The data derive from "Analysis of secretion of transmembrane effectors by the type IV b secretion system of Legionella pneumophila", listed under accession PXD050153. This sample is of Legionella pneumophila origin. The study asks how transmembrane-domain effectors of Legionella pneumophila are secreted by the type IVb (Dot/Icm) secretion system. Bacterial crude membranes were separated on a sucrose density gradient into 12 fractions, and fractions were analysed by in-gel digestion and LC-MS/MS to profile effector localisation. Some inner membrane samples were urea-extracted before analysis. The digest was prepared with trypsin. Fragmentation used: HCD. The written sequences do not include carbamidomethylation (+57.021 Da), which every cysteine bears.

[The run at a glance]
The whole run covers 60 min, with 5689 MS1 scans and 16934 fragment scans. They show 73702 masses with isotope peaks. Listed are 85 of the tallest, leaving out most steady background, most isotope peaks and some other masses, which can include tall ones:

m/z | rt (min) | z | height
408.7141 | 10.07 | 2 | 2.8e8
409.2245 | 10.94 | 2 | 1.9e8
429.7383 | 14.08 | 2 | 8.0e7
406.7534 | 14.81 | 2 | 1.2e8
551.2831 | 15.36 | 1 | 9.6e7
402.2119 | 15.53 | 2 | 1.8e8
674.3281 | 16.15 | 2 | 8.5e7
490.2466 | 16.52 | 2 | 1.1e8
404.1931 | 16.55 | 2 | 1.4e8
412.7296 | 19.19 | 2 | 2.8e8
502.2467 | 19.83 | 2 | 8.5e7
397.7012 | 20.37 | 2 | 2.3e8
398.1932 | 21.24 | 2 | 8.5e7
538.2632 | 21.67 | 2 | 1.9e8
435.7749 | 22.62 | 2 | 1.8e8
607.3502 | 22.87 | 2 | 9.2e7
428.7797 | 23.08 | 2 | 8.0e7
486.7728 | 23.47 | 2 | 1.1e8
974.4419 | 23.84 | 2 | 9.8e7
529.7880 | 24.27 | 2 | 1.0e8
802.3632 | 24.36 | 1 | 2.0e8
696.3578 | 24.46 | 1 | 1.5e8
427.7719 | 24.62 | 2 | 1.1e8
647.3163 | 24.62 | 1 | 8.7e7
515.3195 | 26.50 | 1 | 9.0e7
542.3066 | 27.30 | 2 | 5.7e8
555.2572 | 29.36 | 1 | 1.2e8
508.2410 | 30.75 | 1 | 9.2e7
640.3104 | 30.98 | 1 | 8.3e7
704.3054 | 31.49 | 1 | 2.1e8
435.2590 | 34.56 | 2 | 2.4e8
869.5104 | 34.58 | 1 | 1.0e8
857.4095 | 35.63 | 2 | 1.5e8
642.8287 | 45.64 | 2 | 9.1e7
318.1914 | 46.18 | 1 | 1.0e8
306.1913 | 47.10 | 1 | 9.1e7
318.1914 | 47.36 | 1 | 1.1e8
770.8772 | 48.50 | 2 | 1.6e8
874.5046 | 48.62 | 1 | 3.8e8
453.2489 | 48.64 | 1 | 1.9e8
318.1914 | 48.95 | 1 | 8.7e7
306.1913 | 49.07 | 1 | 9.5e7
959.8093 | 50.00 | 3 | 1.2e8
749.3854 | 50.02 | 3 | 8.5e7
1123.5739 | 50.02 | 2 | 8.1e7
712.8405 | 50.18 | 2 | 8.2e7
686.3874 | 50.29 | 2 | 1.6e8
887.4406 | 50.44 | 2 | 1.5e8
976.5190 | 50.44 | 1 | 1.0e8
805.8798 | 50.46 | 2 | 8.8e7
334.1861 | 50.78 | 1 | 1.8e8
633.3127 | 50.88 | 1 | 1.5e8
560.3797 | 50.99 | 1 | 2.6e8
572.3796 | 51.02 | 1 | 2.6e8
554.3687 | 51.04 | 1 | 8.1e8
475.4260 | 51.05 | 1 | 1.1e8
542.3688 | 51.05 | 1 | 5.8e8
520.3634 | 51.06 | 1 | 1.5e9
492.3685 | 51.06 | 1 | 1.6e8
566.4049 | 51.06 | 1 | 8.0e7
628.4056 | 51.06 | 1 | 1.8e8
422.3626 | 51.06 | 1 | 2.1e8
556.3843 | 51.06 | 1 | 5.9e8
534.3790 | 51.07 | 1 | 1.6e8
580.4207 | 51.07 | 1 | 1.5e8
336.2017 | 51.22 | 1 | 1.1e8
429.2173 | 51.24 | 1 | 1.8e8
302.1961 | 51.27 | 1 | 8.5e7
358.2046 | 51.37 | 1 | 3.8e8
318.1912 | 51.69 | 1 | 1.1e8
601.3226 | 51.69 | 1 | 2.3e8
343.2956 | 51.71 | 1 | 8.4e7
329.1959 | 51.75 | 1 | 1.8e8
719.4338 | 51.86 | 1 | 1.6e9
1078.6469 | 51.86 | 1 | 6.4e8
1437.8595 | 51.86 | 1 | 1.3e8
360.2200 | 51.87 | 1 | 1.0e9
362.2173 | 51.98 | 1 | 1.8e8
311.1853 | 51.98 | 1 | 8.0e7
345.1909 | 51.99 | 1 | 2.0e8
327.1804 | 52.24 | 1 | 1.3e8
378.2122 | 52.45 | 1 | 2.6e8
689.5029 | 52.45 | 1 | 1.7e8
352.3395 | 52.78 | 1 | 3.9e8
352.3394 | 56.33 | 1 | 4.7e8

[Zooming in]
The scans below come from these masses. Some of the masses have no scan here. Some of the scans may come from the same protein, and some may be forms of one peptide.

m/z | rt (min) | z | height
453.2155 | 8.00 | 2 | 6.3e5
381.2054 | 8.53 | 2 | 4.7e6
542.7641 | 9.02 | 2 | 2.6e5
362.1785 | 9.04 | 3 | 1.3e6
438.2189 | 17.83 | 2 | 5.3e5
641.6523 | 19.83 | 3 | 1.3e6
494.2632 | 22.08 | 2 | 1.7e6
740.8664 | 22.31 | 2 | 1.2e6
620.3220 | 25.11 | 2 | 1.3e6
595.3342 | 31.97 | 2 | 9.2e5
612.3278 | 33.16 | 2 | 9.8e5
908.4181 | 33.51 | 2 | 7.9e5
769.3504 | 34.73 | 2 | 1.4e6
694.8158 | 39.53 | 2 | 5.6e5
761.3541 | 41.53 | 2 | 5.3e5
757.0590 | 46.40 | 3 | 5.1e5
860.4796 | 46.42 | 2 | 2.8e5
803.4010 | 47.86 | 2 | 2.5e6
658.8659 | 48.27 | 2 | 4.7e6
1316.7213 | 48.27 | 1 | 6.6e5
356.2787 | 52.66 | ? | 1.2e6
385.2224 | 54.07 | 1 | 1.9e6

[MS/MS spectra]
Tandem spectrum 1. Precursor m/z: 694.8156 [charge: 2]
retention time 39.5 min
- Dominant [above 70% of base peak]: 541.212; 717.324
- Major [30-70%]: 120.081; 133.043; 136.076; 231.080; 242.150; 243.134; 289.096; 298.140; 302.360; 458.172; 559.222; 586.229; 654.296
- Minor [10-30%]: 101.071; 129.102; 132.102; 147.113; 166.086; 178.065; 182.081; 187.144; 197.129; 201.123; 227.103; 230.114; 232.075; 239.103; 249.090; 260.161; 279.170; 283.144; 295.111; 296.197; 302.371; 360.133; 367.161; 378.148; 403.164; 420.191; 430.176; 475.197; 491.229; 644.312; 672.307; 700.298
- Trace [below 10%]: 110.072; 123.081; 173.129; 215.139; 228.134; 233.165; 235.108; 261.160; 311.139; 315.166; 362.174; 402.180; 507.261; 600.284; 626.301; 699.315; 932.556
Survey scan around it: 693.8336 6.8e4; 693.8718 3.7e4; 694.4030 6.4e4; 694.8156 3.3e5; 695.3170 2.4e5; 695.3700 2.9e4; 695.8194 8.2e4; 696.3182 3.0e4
Interpreted peaks:
y(1) 132.10
y(2) 260.16
y(3) 420.19
y(4) 491.23
y(6) 717.32
b(2) 311.14
b(3) 458.17
b(4) 559.22
b(5) 672.31
y(2)-H2O 242.15
y(2)-NH3 243.13
y(3)-H2O 402.18
y(3)-NH3 403.16
y(6)-H2O 699.32
y(6)-NH3 700.30
b(4)-H2O 541.21
b(5)-H2O 654.30
a(2) 283.14
a(3) 430.18
a(5) 644.31
internal TI-CO 187.14
internal TI-H2O 197.13
internal TI 215.14
internal PE 227.10
internal M(+15.99)T-H2O 231.08
internal AC 232.08
internal M(+15.99)T 249.09
internal CQ 289.10
internal FM(+15.99) 295.11
internal PEA 298.14
internal ACQ 360.13
internal M(+15.99)TI 362.17
internal PEACQ 586.23
imm Q 101.07
imm F 120.08
imm C(cam) 133.04
imm Y 136.08
Peptide: YFM(+15.99)TIPEACQL
Match confidence: 99%

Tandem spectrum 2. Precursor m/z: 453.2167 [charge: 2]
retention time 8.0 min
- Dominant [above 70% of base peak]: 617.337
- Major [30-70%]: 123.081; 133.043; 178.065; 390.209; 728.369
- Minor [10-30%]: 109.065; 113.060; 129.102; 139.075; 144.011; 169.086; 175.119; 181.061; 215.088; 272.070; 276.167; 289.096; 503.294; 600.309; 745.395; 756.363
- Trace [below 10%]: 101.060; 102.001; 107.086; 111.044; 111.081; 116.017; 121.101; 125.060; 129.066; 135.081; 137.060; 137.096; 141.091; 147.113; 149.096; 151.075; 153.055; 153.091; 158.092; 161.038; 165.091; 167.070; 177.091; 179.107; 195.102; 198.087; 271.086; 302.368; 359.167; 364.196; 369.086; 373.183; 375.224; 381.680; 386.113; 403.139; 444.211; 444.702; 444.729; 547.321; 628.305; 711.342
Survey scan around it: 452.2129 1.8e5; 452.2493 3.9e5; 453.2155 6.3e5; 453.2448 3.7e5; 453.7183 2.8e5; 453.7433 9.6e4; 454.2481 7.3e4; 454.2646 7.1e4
Interpreted peaks:
y(1) 175.12
y(2) 276.17
y(3) 390.21
y(4) 503.29
y(5) 617.34
y(6) 745.40
b(2) 289.10
b(3) 403.14
y(1)-NH3 158.09
y(3)-NH3 373.18
y(5)-NH3 600.31
y(6)-NH3 728.37
y(6)-H2O++ 364.20
b(2)-H2O 271.09
b(2)-NH3 272.07
b(3)-NH3 386.11
a(1) 133.04
p-H2O++ 444.21
p-NH3++ 444.70
Peptide: CQNLNTR
Match confidence: 99%

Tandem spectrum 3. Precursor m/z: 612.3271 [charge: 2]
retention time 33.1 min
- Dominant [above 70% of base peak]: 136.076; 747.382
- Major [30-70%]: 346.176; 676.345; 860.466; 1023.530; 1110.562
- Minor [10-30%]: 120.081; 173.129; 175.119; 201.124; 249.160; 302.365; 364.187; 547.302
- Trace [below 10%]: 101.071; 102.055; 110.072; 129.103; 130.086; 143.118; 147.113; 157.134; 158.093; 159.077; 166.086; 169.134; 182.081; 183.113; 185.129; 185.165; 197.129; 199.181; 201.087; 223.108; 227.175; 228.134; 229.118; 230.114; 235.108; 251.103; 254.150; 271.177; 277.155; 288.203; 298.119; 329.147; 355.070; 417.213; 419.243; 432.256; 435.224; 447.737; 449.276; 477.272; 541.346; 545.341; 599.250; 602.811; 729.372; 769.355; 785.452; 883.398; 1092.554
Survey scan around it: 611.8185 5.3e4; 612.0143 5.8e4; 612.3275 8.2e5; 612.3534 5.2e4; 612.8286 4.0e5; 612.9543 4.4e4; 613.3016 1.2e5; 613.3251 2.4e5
Interpreted peaks:
y(1) 175.12
y(2) 288.20
y(3) 419.24
y(4) 547.30
y(5) 676.35
y(6) 747.38
y(7) 860.47
y(8) 1023.53
y(9) 1110.56
b(2) 201.12
b(3) 364.19
b(4) 477.27
y(1)-NH3 158.09
y(2)-NH3 271.18
y(6)-H2O 729.37
y(9)-H2O 1092.55
b(2)-H2O 183.11
b(3)-H2O 346.18
a(2) 173.13
a(4) 449.28
internal LA-CO 157.13
internal LA 185.13
internal AE 201.09
internal SY-CO 223.11
internal YL-CO 249.16
internal SY 251.10
internal YL 277.16
internal AEQ 329.15
internal SYLA 435.22
imm Q 101.07
imm E 102.06
imm Y 136.08
Peptide: ISYLAEQMIR
Match confidence: 99%

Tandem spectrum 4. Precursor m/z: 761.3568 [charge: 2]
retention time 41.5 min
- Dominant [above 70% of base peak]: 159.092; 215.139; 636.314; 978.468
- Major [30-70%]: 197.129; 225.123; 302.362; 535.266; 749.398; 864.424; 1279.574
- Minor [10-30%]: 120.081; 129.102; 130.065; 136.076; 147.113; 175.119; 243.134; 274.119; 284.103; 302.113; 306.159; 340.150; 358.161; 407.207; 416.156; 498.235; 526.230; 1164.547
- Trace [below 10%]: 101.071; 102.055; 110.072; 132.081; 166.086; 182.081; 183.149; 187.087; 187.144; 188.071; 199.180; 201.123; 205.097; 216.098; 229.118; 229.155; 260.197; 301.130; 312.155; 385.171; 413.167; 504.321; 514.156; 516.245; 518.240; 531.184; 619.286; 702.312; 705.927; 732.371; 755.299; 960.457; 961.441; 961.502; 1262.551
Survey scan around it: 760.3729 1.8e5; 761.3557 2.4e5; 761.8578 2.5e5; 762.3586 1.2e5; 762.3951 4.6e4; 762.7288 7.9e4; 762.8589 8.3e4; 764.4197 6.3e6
Interpreted peaks:
y(1) 175.12
y(2) 306.16
y(3) 407.21
y(4) 535.27
y(5) 636.31
y(6) 749.40
y(7) 864.42
y(8) 978.47
y(9) 1164.55
y(10) 1279.57
b(2) 243.13
b(3) 358.16
y(4)-NH3 518.24
y(5)-NH3 619.29
y(6)-NH3 732.37
y(8)-H2O 960.46
y(8)-NH3 961.44
y(10)-NH3 1262.55
b(2)-H2O 225.12
b(3)-H2O 340.15
b(4)-H2O 526.23
b(6)-H2O 755.30
a(1) 102.06
a(2) 215.14
internal LD-CO 201.12
internal LD 229.12
internal DW-CO 274.12
internal WN 301.13
internal DW 302.11
internal DWN 416.16
internal DWND 531.18
imm Q 101.07
imm W 159.09
Peptide: ELDWNDLTQTMR
Match confidence: 99%

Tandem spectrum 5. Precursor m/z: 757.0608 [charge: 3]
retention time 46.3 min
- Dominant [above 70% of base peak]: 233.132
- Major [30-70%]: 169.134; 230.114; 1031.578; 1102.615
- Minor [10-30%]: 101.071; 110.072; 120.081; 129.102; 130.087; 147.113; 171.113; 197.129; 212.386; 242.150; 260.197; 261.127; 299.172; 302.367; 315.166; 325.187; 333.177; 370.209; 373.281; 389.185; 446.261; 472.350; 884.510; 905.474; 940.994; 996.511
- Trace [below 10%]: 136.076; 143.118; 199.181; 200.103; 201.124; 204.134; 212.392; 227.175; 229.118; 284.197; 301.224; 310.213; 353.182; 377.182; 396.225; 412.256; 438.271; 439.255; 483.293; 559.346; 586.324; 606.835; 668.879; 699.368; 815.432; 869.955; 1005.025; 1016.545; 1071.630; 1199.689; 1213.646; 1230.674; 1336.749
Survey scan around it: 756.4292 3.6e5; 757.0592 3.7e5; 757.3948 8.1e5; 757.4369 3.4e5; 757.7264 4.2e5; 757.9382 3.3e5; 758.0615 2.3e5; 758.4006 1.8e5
Interpreted peaks:
y(1) 147.11
y(2) 260.20
y(3) 373.28
y(4) 472.35
y(9) 1071.63
y(10) 1199.69
y(11) 1336.75
y(11)++ 668.88
y(14)++ 869.96
y(15)++ 905.47
y(16)++ 940.99
y(17)++ 1005.03
b(2) 261.13
b(3) 389.19
y(1)-H2O 129.10
y(1)-NH3 130.09
y(17)-NH3++ 996.51
b(2)-CH4SO 197.13
b(3)-CH4SO 325.19
b(4)-CH4SO 396.23
a(2) 233.13
imm Q 101.07
imm H 110.07
Peptide: M(+15.99)LQAACIEHQDEELLVLLK
Match confidence: 50%
Other possibilities: M(+15.99)IQAACIEHQDEELLVLLK, probability 50%
The I/L forms fit the peaks equally well.
Looks chimeric with: LGIQAFEPVLIEGK, charge 2, m/z 757.44; its peaks: b(2) 171.11, y(2) 204.13, b(3) 284.20, y(3) 333.18, b(4) 412.26, y(4) 446.26, b(5) 483.29, y(5) 559.35, y(8) 884.51, y(9) 1031.58, y(10) 1102.62, y(11) 1230.67

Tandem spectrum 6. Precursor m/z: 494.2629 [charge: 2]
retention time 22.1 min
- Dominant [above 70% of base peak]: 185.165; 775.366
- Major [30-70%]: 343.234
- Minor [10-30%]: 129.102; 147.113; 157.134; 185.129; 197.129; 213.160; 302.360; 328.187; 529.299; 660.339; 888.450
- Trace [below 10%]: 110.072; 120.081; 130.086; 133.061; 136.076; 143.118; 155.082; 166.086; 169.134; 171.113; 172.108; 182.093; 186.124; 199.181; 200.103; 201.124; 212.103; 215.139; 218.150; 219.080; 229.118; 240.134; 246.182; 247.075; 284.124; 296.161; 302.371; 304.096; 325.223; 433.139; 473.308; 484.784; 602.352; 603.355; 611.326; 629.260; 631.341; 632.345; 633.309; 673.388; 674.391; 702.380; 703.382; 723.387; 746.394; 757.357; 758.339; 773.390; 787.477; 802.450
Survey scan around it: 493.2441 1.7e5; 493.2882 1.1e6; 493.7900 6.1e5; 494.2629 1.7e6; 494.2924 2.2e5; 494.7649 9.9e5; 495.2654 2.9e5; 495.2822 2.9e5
Interpreted peaks:
y(1) 147.11
y(2) 246.18
y(3) 343.23
y(5) 529.30
y(6) 660.34
y(7) 775.37
y(8) 888.45
b(2) 213.16
b(3) 328.19
y(1)-H2O 129.10
y(1)-NH3 130.09
y(3)-H2O 325.22
y(7)-H2O 757.36
y(7)-NH3 758.34
a(2) 185.17
internal PV-CO 169.13
internal PV 197.13
internal LD-CO 201.12
internal DM-CO 219.08
internal LD 229.12
internal DM 247.08
internal GEP 284.12
internal DMG 304.10
internal DMGE 433.14
Peptide: VLDMGEPVK
Match confidence: 99%

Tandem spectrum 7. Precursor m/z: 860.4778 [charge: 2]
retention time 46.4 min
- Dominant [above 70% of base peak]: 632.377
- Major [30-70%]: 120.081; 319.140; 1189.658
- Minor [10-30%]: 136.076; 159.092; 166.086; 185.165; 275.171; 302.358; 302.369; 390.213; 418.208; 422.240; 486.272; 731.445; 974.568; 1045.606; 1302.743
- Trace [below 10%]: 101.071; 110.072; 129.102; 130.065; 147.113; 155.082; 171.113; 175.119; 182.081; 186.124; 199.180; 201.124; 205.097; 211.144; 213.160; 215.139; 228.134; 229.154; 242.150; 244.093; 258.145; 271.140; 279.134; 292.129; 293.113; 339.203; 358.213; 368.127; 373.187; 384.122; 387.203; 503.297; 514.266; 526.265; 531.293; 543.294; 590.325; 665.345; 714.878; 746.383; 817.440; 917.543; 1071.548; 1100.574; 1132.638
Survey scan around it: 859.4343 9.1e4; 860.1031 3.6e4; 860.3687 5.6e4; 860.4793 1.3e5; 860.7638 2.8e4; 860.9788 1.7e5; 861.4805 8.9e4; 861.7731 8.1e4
Interpreted peaks:
y(1) 147.11
y(2) 275.17
y(3) 422.24
y(5) 632.38
y(6) 731.45
y(8) 917.54
y(9) 974.57
y(10) 1045.61
y(11) 1132.64
y(12) 1189.66
y(13) 1302.74
b(2) 205.10
b(3) 319.14
b(4) 418.21
b(5) 531.29
b(8) 746.38
y(1)-H2O 129.10
y(2)-NH3 258.15
b(5)-NH3 514.27
b(12)-NH3 1071.55
a(4) 390.21
a(5) 503.30
internal LG 171.11
internal VL-CO 185.17
internal PL 211.14
internal VL 213.16
internal GNV 271.14
internal PLF 358.21
internal PLFQ 486.27
imm Q 101.07
imm F 120.08
Peptide: FGNVLGSAGSVVPLFQK
Match confidence: 99%

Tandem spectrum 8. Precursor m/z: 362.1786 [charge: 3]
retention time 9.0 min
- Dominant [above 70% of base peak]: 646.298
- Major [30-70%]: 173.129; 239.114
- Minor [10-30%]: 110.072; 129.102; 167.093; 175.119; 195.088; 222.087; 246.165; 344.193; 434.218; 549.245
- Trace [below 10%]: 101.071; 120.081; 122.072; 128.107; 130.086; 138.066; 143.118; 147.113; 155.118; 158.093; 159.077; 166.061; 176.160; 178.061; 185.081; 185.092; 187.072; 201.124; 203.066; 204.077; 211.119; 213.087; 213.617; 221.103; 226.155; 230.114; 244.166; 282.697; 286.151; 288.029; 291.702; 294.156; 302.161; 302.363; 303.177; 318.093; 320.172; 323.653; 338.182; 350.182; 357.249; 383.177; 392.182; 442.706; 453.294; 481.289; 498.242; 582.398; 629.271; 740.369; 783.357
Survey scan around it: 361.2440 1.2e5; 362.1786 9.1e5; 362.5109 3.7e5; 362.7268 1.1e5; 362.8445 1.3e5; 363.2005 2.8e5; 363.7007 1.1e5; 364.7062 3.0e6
Interpreted peaks:
y(1) 175.12
y(2) 303.18
y(3) 434.22
y(4) 549.25
y(5) 646.30
y(5)++ 323.65
y(6) 783.36
y(6)++ 392.18
y(7)++ 442.71
b(2) 201.12
y(1)-NH3 158.09
y(2)-NH3 286.15
y(5)-NH3 629.27
y(6)-H2O++ 383.18
a(2) 173.13
internal PD-CO 185.09
internal TH-CO 211.12
internal PD 213.09
internal TH-H2O 221.10
internal TH 239.11
internal VTH-H2O 320.17
internal VTH 338.18
imm Q 101.07
imm H 110.07
Peptide: TVTHPDMQR
Match confidence: 99%

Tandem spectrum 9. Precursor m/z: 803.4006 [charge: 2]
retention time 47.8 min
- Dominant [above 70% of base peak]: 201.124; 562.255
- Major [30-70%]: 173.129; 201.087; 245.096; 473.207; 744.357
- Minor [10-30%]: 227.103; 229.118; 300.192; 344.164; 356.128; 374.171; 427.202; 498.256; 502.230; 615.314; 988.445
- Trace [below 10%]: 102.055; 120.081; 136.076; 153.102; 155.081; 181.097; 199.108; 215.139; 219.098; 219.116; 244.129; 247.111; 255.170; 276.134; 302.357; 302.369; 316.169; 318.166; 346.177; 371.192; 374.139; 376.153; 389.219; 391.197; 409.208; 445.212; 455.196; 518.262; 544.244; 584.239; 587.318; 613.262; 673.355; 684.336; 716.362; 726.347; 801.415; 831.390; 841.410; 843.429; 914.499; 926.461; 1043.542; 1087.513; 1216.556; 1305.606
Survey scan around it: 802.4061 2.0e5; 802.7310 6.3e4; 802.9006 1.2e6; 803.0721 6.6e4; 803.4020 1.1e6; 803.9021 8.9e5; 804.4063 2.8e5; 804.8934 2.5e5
Interpreted peaks:
y(2) 219.10
y(3) 318.17
y(5) 562.26
y(11) 1305.61
b(2) 201.12
b(3) 300.19
b(6) 673.36
b(7) 801.42
b(8) 914.50
b(9) 1043.54
y(2)-H2O 201.09
y(5)-CH4SO 498.26
y(5)-H2O 544.24
a(2) 173.13
internal PM(+15.99)V 344.16
internal EPM(+15.99)-H2O 356.13
internal QLE 371.19
internal EPM(+15.99) 374.14
internal PEF 374.17
internal M(+15.99)VE 376.15
internal FQL 389.22
internal EPM(+15.99)V 473.21
internal PEFQ 502.23
internal EFQL 518.26
internal PEFQL 615.31
internal PEFQLE 744.36
imm E 102.06
imm F 120.08
Peptide: SLVPEFQLEPM(+15.99)VEA as its M+1 isotope
Match confidence: 99%

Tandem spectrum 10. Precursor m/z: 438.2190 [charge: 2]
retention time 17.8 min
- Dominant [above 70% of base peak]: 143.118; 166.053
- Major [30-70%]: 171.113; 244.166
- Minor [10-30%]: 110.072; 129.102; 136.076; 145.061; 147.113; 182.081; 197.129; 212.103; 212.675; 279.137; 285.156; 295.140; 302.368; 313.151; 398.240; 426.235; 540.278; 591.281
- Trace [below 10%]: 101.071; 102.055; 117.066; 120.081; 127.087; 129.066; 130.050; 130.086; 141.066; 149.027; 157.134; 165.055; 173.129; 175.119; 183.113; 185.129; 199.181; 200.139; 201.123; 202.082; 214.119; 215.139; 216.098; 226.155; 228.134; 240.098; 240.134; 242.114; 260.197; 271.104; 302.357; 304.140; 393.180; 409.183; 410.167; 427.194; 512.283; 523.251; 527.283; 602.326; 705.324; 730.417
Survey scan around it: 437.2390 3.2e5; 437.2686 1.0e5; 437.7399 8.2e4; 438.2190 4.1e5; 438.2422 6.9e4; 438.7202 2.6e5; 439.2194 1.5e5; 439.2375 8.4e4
Interpreted peaks:
y(1) 166.05
y(2) 279.14
y(3) 393.18
y(5) 591.28
y(6) 705.32
b(2) 171.11
b(3) 285.16
y(1)-CH4SO 102.06
y(2)-CH4SO 215.14
y(5)-CH4SO 527.28
a(2) 143.12
internal NPT-H2O 295.14
internal NPT 313.15
internal PTNI 426.24
internal NPTN 427.19
Peptide: AVNPTNIM(+15.99)
Match confidence: 98%

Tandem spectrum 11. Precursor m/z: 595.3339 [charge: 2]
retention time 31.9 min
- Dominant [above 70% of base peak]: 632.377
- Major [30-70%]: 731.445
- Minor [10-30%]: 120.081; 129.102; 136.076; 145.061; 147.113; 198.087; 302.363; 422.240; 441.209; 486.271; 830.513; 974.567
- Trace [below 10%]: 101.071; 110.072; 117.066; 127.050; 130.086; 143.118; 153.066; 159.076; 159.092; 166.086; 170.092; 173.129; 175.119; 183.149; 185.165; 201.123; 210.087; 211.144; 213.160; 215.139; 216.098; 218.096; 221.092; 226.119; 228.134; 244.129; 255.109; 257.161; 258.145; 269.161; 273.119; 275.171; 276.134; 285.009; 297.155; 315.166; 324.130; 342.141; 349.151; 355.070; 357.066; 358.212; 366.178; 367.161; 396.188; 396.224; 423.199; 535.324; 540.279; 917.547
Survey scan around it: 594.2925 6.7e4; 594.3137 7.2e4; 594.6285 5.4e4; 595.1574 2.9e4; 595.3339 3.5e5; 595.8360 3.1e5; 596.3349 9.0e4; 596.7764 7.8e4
Relative to scan 7, this peptide measures about 530.29 Da lighter. Recurring here: that scan's y(1), y(2), y(3), y(5), y(6), y(8) and y(9). Moved by the same mass: scan 7's b(8) to 216.10 (b(3) here).
Interpreted peaks:
y(1) 147.11
y(2) 275.17
y(3) 422.24
y(4) 535.32
y(5) 632.38
y(6) 731.45
y(7) 830.51
y(8) 917.55
y(9) 974.57
b(2) 145.06
b(3) 216.10
b(4) 273.12
y(1)-H2O 129.10
y(1)-NH3 130.09
y(2)-H2O 257.16
y(2)-NH3 258.15
b(2)-H2O 127.05
b(3)-H2O 198.09
b(4)-H2O 255.11
b(5)-H2O 342.14
b(6)-H2O 441.21
b(7)-H2O 540.28
a(2) 117.07
internal SA 159.08
internal PL-CO 183.15
internal PL 211.14
internal GSV-H2O 226.12
internal GSV 244.13
internal FQ 276.13
internal AGSV 315.17
internal PLF 358.21
internal PLFQ 486.27
imm Q 101.07
imm F 120.08
Peptide: GSAGSVVPLFQK
Match confidence: 99%

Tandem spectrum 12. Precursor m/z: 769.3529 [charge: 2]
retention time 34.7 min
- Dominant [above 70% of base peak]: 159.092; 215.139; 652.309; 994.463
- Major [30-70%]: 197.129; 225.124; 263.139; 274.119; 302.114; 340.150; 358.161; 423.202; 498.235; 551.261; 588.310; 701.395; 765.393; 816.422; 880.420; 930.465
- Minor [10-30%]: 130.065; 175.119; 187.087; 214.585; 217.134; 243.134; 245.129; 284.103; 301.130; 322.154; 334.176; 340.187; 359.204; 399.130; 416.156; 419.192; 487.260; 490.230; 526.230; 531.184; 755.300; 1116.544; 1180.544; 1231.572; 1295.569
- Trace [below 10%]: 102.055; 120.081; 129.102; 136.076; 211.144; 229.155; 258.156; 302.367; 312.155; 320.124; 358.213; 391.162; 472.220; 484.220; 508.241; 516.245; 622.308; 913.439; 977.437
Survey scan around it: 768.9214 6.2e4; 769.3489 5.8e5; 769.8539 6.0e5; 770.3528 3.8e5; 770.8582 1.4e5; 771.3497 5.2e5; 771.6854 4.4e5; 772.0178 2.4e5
Relative to scan 4, this peptide measures about 15.99 Da heavier. Recurring here: scan 4's b(2), b(3) and y(1). Shifted by that mass: scan 4's y(2) to 322.15, y(3) to 423.20, y(4) to 551.26, y(5) to 652.31, y(6) to 765.39.
Interpreted peaks:
y(1) 175.12
y(2) 322.15
y(3) 423.20
y(4) 551.26
y(5) 652.31
y(6) 765.39
y(7) 880.42
y(8) 994.46
y(9) 1180.54
y(10) 1295.57
b(2) 243.13
b(3) 358.16
y(2)-CH4SO 258.16
y(3)-CH4SO 359.20
y(4)-CH4SO 487.26
y(5)-CH4SO 588.31
y(6)-CH4SO 701.40
y(7)-CH4SO 816.42
y(8)-CH4SO 930.47
y(8)-NH3 977.44
y(9)-CH4SO 1116.54
y(10)-CH4SO 1231.57
b(2)-H2O 225.12
b(3)-H2O 340.15
b(4)-H2O 526.23
b(6)-H2O 755.30
a(1) 102.06
a(2) 215.14
internal DW-CO 274.12
internal WN 301.13
internal DW 302.11
internal DWN 416.16
internal DWND 531.18
imm W 159.09
Peptide: ELDWNDLTQTM(+15.99)R
Match confidence: 99%

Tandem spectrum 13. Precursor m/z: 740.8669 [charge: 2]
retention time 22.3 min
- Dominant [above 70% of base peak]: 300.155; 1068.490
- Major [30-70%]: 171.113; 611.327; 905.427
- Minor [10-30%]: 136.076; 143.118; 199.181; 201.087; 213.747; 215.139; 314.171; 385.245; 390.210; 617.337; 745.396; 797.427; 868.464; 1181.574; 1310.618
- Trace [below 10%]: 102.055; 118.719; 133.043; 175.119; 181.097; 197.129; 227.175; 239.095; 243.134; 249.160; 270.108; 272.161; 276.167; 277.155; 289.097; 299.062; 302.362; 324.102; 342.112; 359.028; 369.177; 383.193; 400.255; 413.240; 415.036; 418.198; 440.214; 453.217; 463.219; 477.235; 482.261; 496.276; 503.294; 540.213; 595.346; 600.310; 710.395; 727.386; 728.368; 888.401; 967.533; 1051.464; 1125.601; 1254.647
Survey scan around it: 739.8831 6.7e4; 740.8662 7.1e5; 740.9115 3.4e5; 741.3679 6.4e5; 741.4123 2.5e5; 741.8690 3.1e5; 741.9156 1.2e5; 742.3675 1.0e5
Relative to scan 2, the neutral mass is about 575.30 Da heavier. The peaks in common include that scan's y(1), y(2), y(3), y(4), y(5) and y(6).
Interpreted peaks:
y(1) 175.12
y(2) 276.17
y(3) 390.21
y(4) 503.29
y(5) 617.34
y(6) 745.40
y(7) 905.43
y(7)++ 453.22
y(8) 1068.49
y(9) 1181.57
y(10) 1310.62
b(2) 171.11
b(3) 300.16
b(4) 413.24
y(5)-NH3 600.31
y(6)-H2O 727.39
y(6)-NH3 728.37
y(7)-NH3 888.40
y(8)-NH3 1051.46
a(2) 143.12
a(3) 272.16
a(4) 385.25
internal AE 201.09
internal EI-CO 215.14
internal EI 243.13
internal IY-CO 249.16
internal IY 277.16
internal CQ 289.10
internal AEI 314.17
internal YC 324.10
internal AEIY 477.24
imm E 102.06
imm C(cam) 133.04
imm Y 136.08
Peptide: VAEIYCQNLNTR
Match confidence: 99%
Looks chimeric with: LIEGTVASVPPQGGR, charge 2, m/z 740.91; its peaks: b(2) 227.18, y(6) 611.33, y(7) 710.40, y(8) 797.43, y(9) 868.46, y(10) 967.53, y(12) 1125.60, y(13) 1254.65

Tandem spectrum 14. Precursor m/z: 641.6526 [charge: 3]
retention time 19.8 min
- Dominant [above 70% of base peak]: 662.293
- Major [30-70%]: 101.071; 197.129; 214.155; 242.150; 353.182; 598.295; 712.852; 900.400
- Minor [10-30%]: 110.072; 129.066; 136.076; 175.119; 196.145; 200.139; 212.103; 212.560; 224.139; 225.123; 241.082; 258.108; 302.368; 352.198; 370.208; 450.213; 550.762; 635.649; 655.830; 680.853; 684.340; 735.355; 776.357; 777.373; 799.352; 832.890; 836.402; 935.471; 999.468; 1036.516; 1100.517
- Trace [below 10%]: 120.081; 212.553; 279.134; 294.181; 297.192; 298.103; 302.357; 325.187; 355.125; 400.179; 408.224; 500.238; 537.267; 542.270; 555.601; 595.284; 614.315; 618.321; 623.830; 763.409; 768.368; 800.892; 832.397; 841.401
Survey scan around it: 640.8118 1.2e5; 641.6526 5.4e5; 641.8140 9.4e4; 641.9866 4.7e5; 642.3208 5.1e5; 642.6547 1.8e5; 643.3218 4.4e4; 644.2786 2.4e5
Interpreted peaks:
y(1) 175.12
y(3) 450.21
y(5) 662.29
y(6) 799.35
y(6)++ 400.18
y(7) 900.40
y(8) 999.47
y(8)++ 500.24
y(9) 1100.52
y(9)++ 550.76
y(11)++ 655.83
y(12)++ 684.34
y(13)++ 712.85
y(14)++ 777.37
y(15)++ 841.40
b(2) 242.15
b(3) 370.21
y(6)-CH4SO 735.36
y(7)-CH4SO 836.40
y(8)-CH4SO 935.47
y(9)-CH4SO 1036.52
y(10)-H2O++ 598.30
y(11)-CH4SO++ 623.83
y(13)-CH4SO++ 680.85
y(14)-H2O++ 768.37
y(15)-H2O++ 832.40
y(15)-NH3++ 832.89
b(2)-H2O 224.14
b(2)-NH3 225.12
b(3)-H2O 352.20
b(3)-NH3 353.18
b(6)-H2O 595.28
a(1) 101.07
a(2) 214.16
p-H2O+++ 635.65
internal GGP 212.10
internal QE 258.11
internal GGPL 325.19
imm H 110.07
Peptide: QLQEGGPLTVTHPDM(+15.99)QR
Match confidence: 99%

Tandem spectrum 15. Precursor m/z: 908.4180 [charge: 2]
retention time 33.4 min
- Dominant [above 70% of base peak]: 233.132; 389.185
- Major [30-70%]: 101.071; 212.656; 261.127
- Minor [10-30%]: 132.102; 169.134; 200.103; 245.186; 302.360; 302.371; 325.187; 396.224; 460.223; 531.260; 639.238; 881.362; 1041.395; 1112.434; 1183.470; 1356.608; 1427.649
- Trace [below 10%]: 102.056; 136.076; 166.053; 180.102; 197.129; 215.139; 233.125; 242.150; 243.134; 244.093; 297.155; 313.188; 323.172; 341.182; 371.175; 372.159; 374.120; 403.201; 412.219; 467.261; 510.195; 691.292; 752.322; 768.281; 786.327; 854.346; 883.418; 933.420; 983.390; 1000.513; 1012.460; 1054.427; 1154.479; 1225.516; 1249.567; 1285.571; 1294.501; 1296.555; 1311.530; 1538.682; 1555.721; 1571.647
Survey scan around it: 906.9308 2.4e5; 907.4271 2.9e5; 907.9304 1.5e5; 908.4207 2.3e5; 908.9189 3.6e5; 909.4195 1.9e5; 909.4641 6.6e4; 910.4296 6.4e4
Interpreted peaks:
y(1) 132.10
y(2) 245.19
y(7) 883.42
y(8) 1012.46
y(10) 1285.57
y(11) 1356.61
y(12) 1427.65
y(13) 1555.72
b(2) 261.13
b(3) 389.19
b(4) 460.22
b(5) 531.26
b(6) 691.29
b(8) 933.42
b(13) 1571.65
b(13)++ 786.33
y(13)-NH3 1538.68
b(2)-CH4SO 197.13
b(3)-CH4SO 325.19
b(3)-H2O 371.18
b(3)-NH3 372.16
b(4)-CH4SO 396.22
b(5)-CH4SO 467.26
b(11)-CH4SO 1249.57
a(2) 233.13
internal QA 200.10
internal IE-CO 215.14
internal LQ 242.15
internal IE 243.13
internal QD 244.09
internal LQA 313.19
internal DEE 374.12
internal EHQD 510.20
imm Q 101.07
imm E 102.06
Peptide: M(+15.99)LQAACIEHQDEELL
Match confidence: 50%
Other possibilities: M(+15.99)IQAACIEHQDEELL, probability 50%
The I/L forms fit the peaks equally well.

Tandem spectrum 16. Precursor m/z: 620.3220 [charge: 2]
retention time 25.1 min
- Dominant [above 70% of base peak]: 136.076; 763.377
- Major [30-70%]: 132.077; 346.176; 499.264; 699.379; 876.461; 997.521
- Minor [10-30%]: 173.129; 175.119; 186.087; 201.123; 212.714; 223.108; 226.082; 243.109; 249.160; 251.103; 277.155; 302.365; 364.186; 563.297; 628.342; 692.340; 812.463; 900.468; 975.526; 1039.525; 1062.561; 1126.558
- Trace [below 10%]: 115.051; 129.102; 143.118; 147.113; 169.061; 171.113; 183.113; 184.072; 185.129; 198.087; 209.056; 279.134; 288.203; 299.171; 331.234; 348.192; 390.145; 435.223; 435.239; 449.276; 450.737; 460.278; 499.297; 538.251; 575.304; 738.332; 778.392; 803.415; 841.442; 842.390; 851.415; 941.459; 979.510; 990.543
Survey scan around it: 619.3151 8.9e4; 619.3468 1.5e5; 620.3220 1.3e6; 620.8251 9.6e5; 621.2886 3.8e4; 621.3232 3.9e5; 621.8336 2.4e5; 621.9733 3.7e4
Compared with scan 3, this peptide measures about 15.99 Da heavier. Recurring here: that scan's b(2), b(3), y(1) and y(2). Shifted by that mass: scan 3's y(3) to 435.24, y(4) to 563.30, y(5) to 692.34, y(6) to 763.38, y(7) to 876.46.
Interpreted peaks:
y(1) 175.12
y(2) 288.20
y(3) 435.24
y(4) 563.30
y(5) 692.34
y(6) 763.38
y(7) 876.46
y(8) 1039.53
y(9) 1126.56
b(2) 201.12
b(3) 364.19
y(4)-CH4SO 499.30
y(5)-CH4SO 628.34
y(6)-CH4SO 699.38
y(7)-CH4SO 812.46
y(8)-CH4SO 975.53
y(9)-CH4SO 1062.56
b(2)-H2O 183.11
b(3)-H2O 346.18
a(2) 173.13
internal LA 185.13
internal SY-CO 223.11
internal YL-CO 249.16
internal SY 251.10
internal YL 277.16
internal YLA 348.19
internal SYLA 435.22
imm Y 136.08
Peptide: ISYLAEQM(+15.99)IR
Match confidence: 99%
Looks chimeric with: NQPPDLDEALK, charge 2, m/z 620.32; its peaks: y(1) 147.11, b(2) 243.11, y(3) 331.23, y(4) 460.28, y(5) 575.30, y(7) 803.42, y(8) 900.47, y(9) 997.52

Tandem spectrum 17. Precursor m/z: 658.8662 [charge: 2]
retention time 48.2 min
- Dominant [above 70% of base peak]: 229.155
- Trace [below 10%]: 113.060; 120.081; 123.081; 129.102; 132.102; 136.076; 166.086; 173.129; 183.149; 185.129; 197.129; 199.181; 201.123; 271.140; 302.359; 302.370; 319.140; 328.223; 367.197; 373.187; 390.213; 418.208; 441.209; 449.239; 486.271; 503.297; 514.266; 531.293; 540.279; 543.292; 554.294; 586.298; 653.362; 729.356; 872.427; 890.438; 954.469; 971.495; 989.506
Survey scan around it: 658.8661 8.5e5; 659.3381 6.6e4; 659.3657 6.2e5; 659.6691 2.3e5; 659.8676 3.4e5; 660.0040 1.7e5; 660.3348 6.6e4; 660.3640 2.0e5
Against scan 7, the neutral mass is about 403.22 Da lighter. The peaks in common include that scan's b(3), b(4) and b(5). Moved by the same mass: scan 7's y(5) to 229.16 (y(2) here), y(6) to 328.22 (y(3) here).
Interpreted peaks:
y(1) 132.10
y(2) 229.16
y(3) 328.22
b(3) 319.14
b(4) 418.21
b(5) 531.29
b(10) 890.44
b(11) 989.51
b(5)-NH3 514.27
b(8)-NH3 729.36
b(10)-H2O 872.43
b(11)-H2O 971.50
a(4) 390.21
a(5) 503.30
internal VP 197.13
internal GNV 271.14
imm F 120.08
Peptide: FGNVLGSAGSVVPL
Match confidence: 99%

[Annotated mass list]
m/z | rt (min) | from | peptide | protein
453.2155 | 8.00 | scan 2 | CQNLNTR | Nucleoside-diphosphate sugar epimerase/dehydratase (A0AAN5PG05)
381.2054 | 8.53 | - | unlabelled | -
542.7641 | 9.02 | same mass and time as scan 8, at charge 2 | TVTHPDMQR | Nucleoside-diphosphate sugar epimerase/dehydratase (A0AAN5PG05)
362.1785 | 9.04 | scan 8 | TVTHPDMQR | Nucleoside-diphosphate sugar epimerase/dehydratase (A0AAN5PG05)
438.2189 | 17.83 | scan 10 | AVNPTNIM(+15.99) | Nucleoside-diphosphate sugar epimerase/dehydratase (A0AAN5PG05)
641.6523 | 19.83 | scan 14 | QLQEGGPLTVTHPDM(+15.99)QR | Nucleoside-diphosphate sugar epimerase/dehydratase (A0AAN5PG05)
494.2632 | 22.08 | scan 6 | VLDMGEPVK | Nucleoside-diphosphate sugar epimerase/dehydratase (A0AAN5PG05)
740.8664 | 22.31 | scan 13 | VAEIYCQNLNTR | Nucleoside-diphosphate sugar epimerase/dehydratase (A0AAN5PG05)
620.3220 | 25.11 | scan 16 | ISYLAEQM(+15.99)IR | Nucleoside-diphosphate sugar epimerase/dehydratase (A0AAN5PG05)
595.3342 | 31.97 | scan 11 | GSAGSVVPLFQK | Nucleoside-diphosphate sugar epimerase/dehydratase (A0AAN5PG05)
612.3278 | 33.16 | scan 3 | ISYLAEQMIR | Nucleoside-diphosphate sugar epimerase/dehydratase (A0AAN5PG05)
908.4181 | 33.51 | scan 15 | M(+15.99)LQAACIEHQDEELL (I or L uncertain) | Nucleoside-diphosphate sugar epimerase/dehydratase (A0AAN5PG05)
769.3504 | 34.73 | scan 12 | ELDWNDLTQTM(+15.99)R | Nucleoside-diphosphate sugar epimerase/dehydratase (A0AAN5PG05)
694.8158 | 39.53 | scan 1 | YFM(+15.99)TIPEACQL | Nucleoside-diphosphate sugar epimerase/dehydratase (A0AAN5PG05)
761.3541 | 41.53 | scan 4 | ELDWNDLTQTMR | Nucleoside-diphosphate sugar epimerase/dehydratase (A0AAN5PG05)
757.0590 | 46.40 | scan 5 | M(+15.99)LQAACIEHQDEELLVLLK (I or L uncertain) | Nucleoside-diphosphate sugar epimerase/dehydratase (A0AAN5PG05)
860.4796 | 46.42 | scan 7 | FGNVLGSAGSVVPLFQK | Nucleoside-diphosphate sugar epimerase/dehydratase (A0AAN5PG05)
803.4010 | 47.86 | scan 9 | SLVPEFQLEPM(+15.99)VEA as its M+1 isotope | Nucleoside-diphosphate sugar epimerase/dehydratase (A0AAN5PG05)
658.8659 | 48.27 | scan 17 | FGNVLGSAGSVVPL | Nucleoside-diphosphate sugar epimerase/dehydratase (A0AAN5PG05)
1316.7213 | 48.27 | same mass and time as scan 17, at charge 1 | FGNVLGSAGSVVPL | Nucleoside-diphosphate sugar epimerase/dehydratase (A0AAN5PG05)
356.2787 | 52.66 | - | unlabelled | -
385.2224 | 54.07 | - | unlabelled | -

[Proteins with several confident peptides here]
- Scans 1, 2, 3, 4, 5, 6, 7, 8, 9, 10, 11, 12, 13, 14, 15, 16 and 17: 15 peptides of Nucleoside-diphosphate sugar epimerase/dehydratase (JBJ86_05080, A0AAN5PG05). These scans cover residues 421-428, 434-445, 455-499, 514-532 and 581-625 of its 625 residues.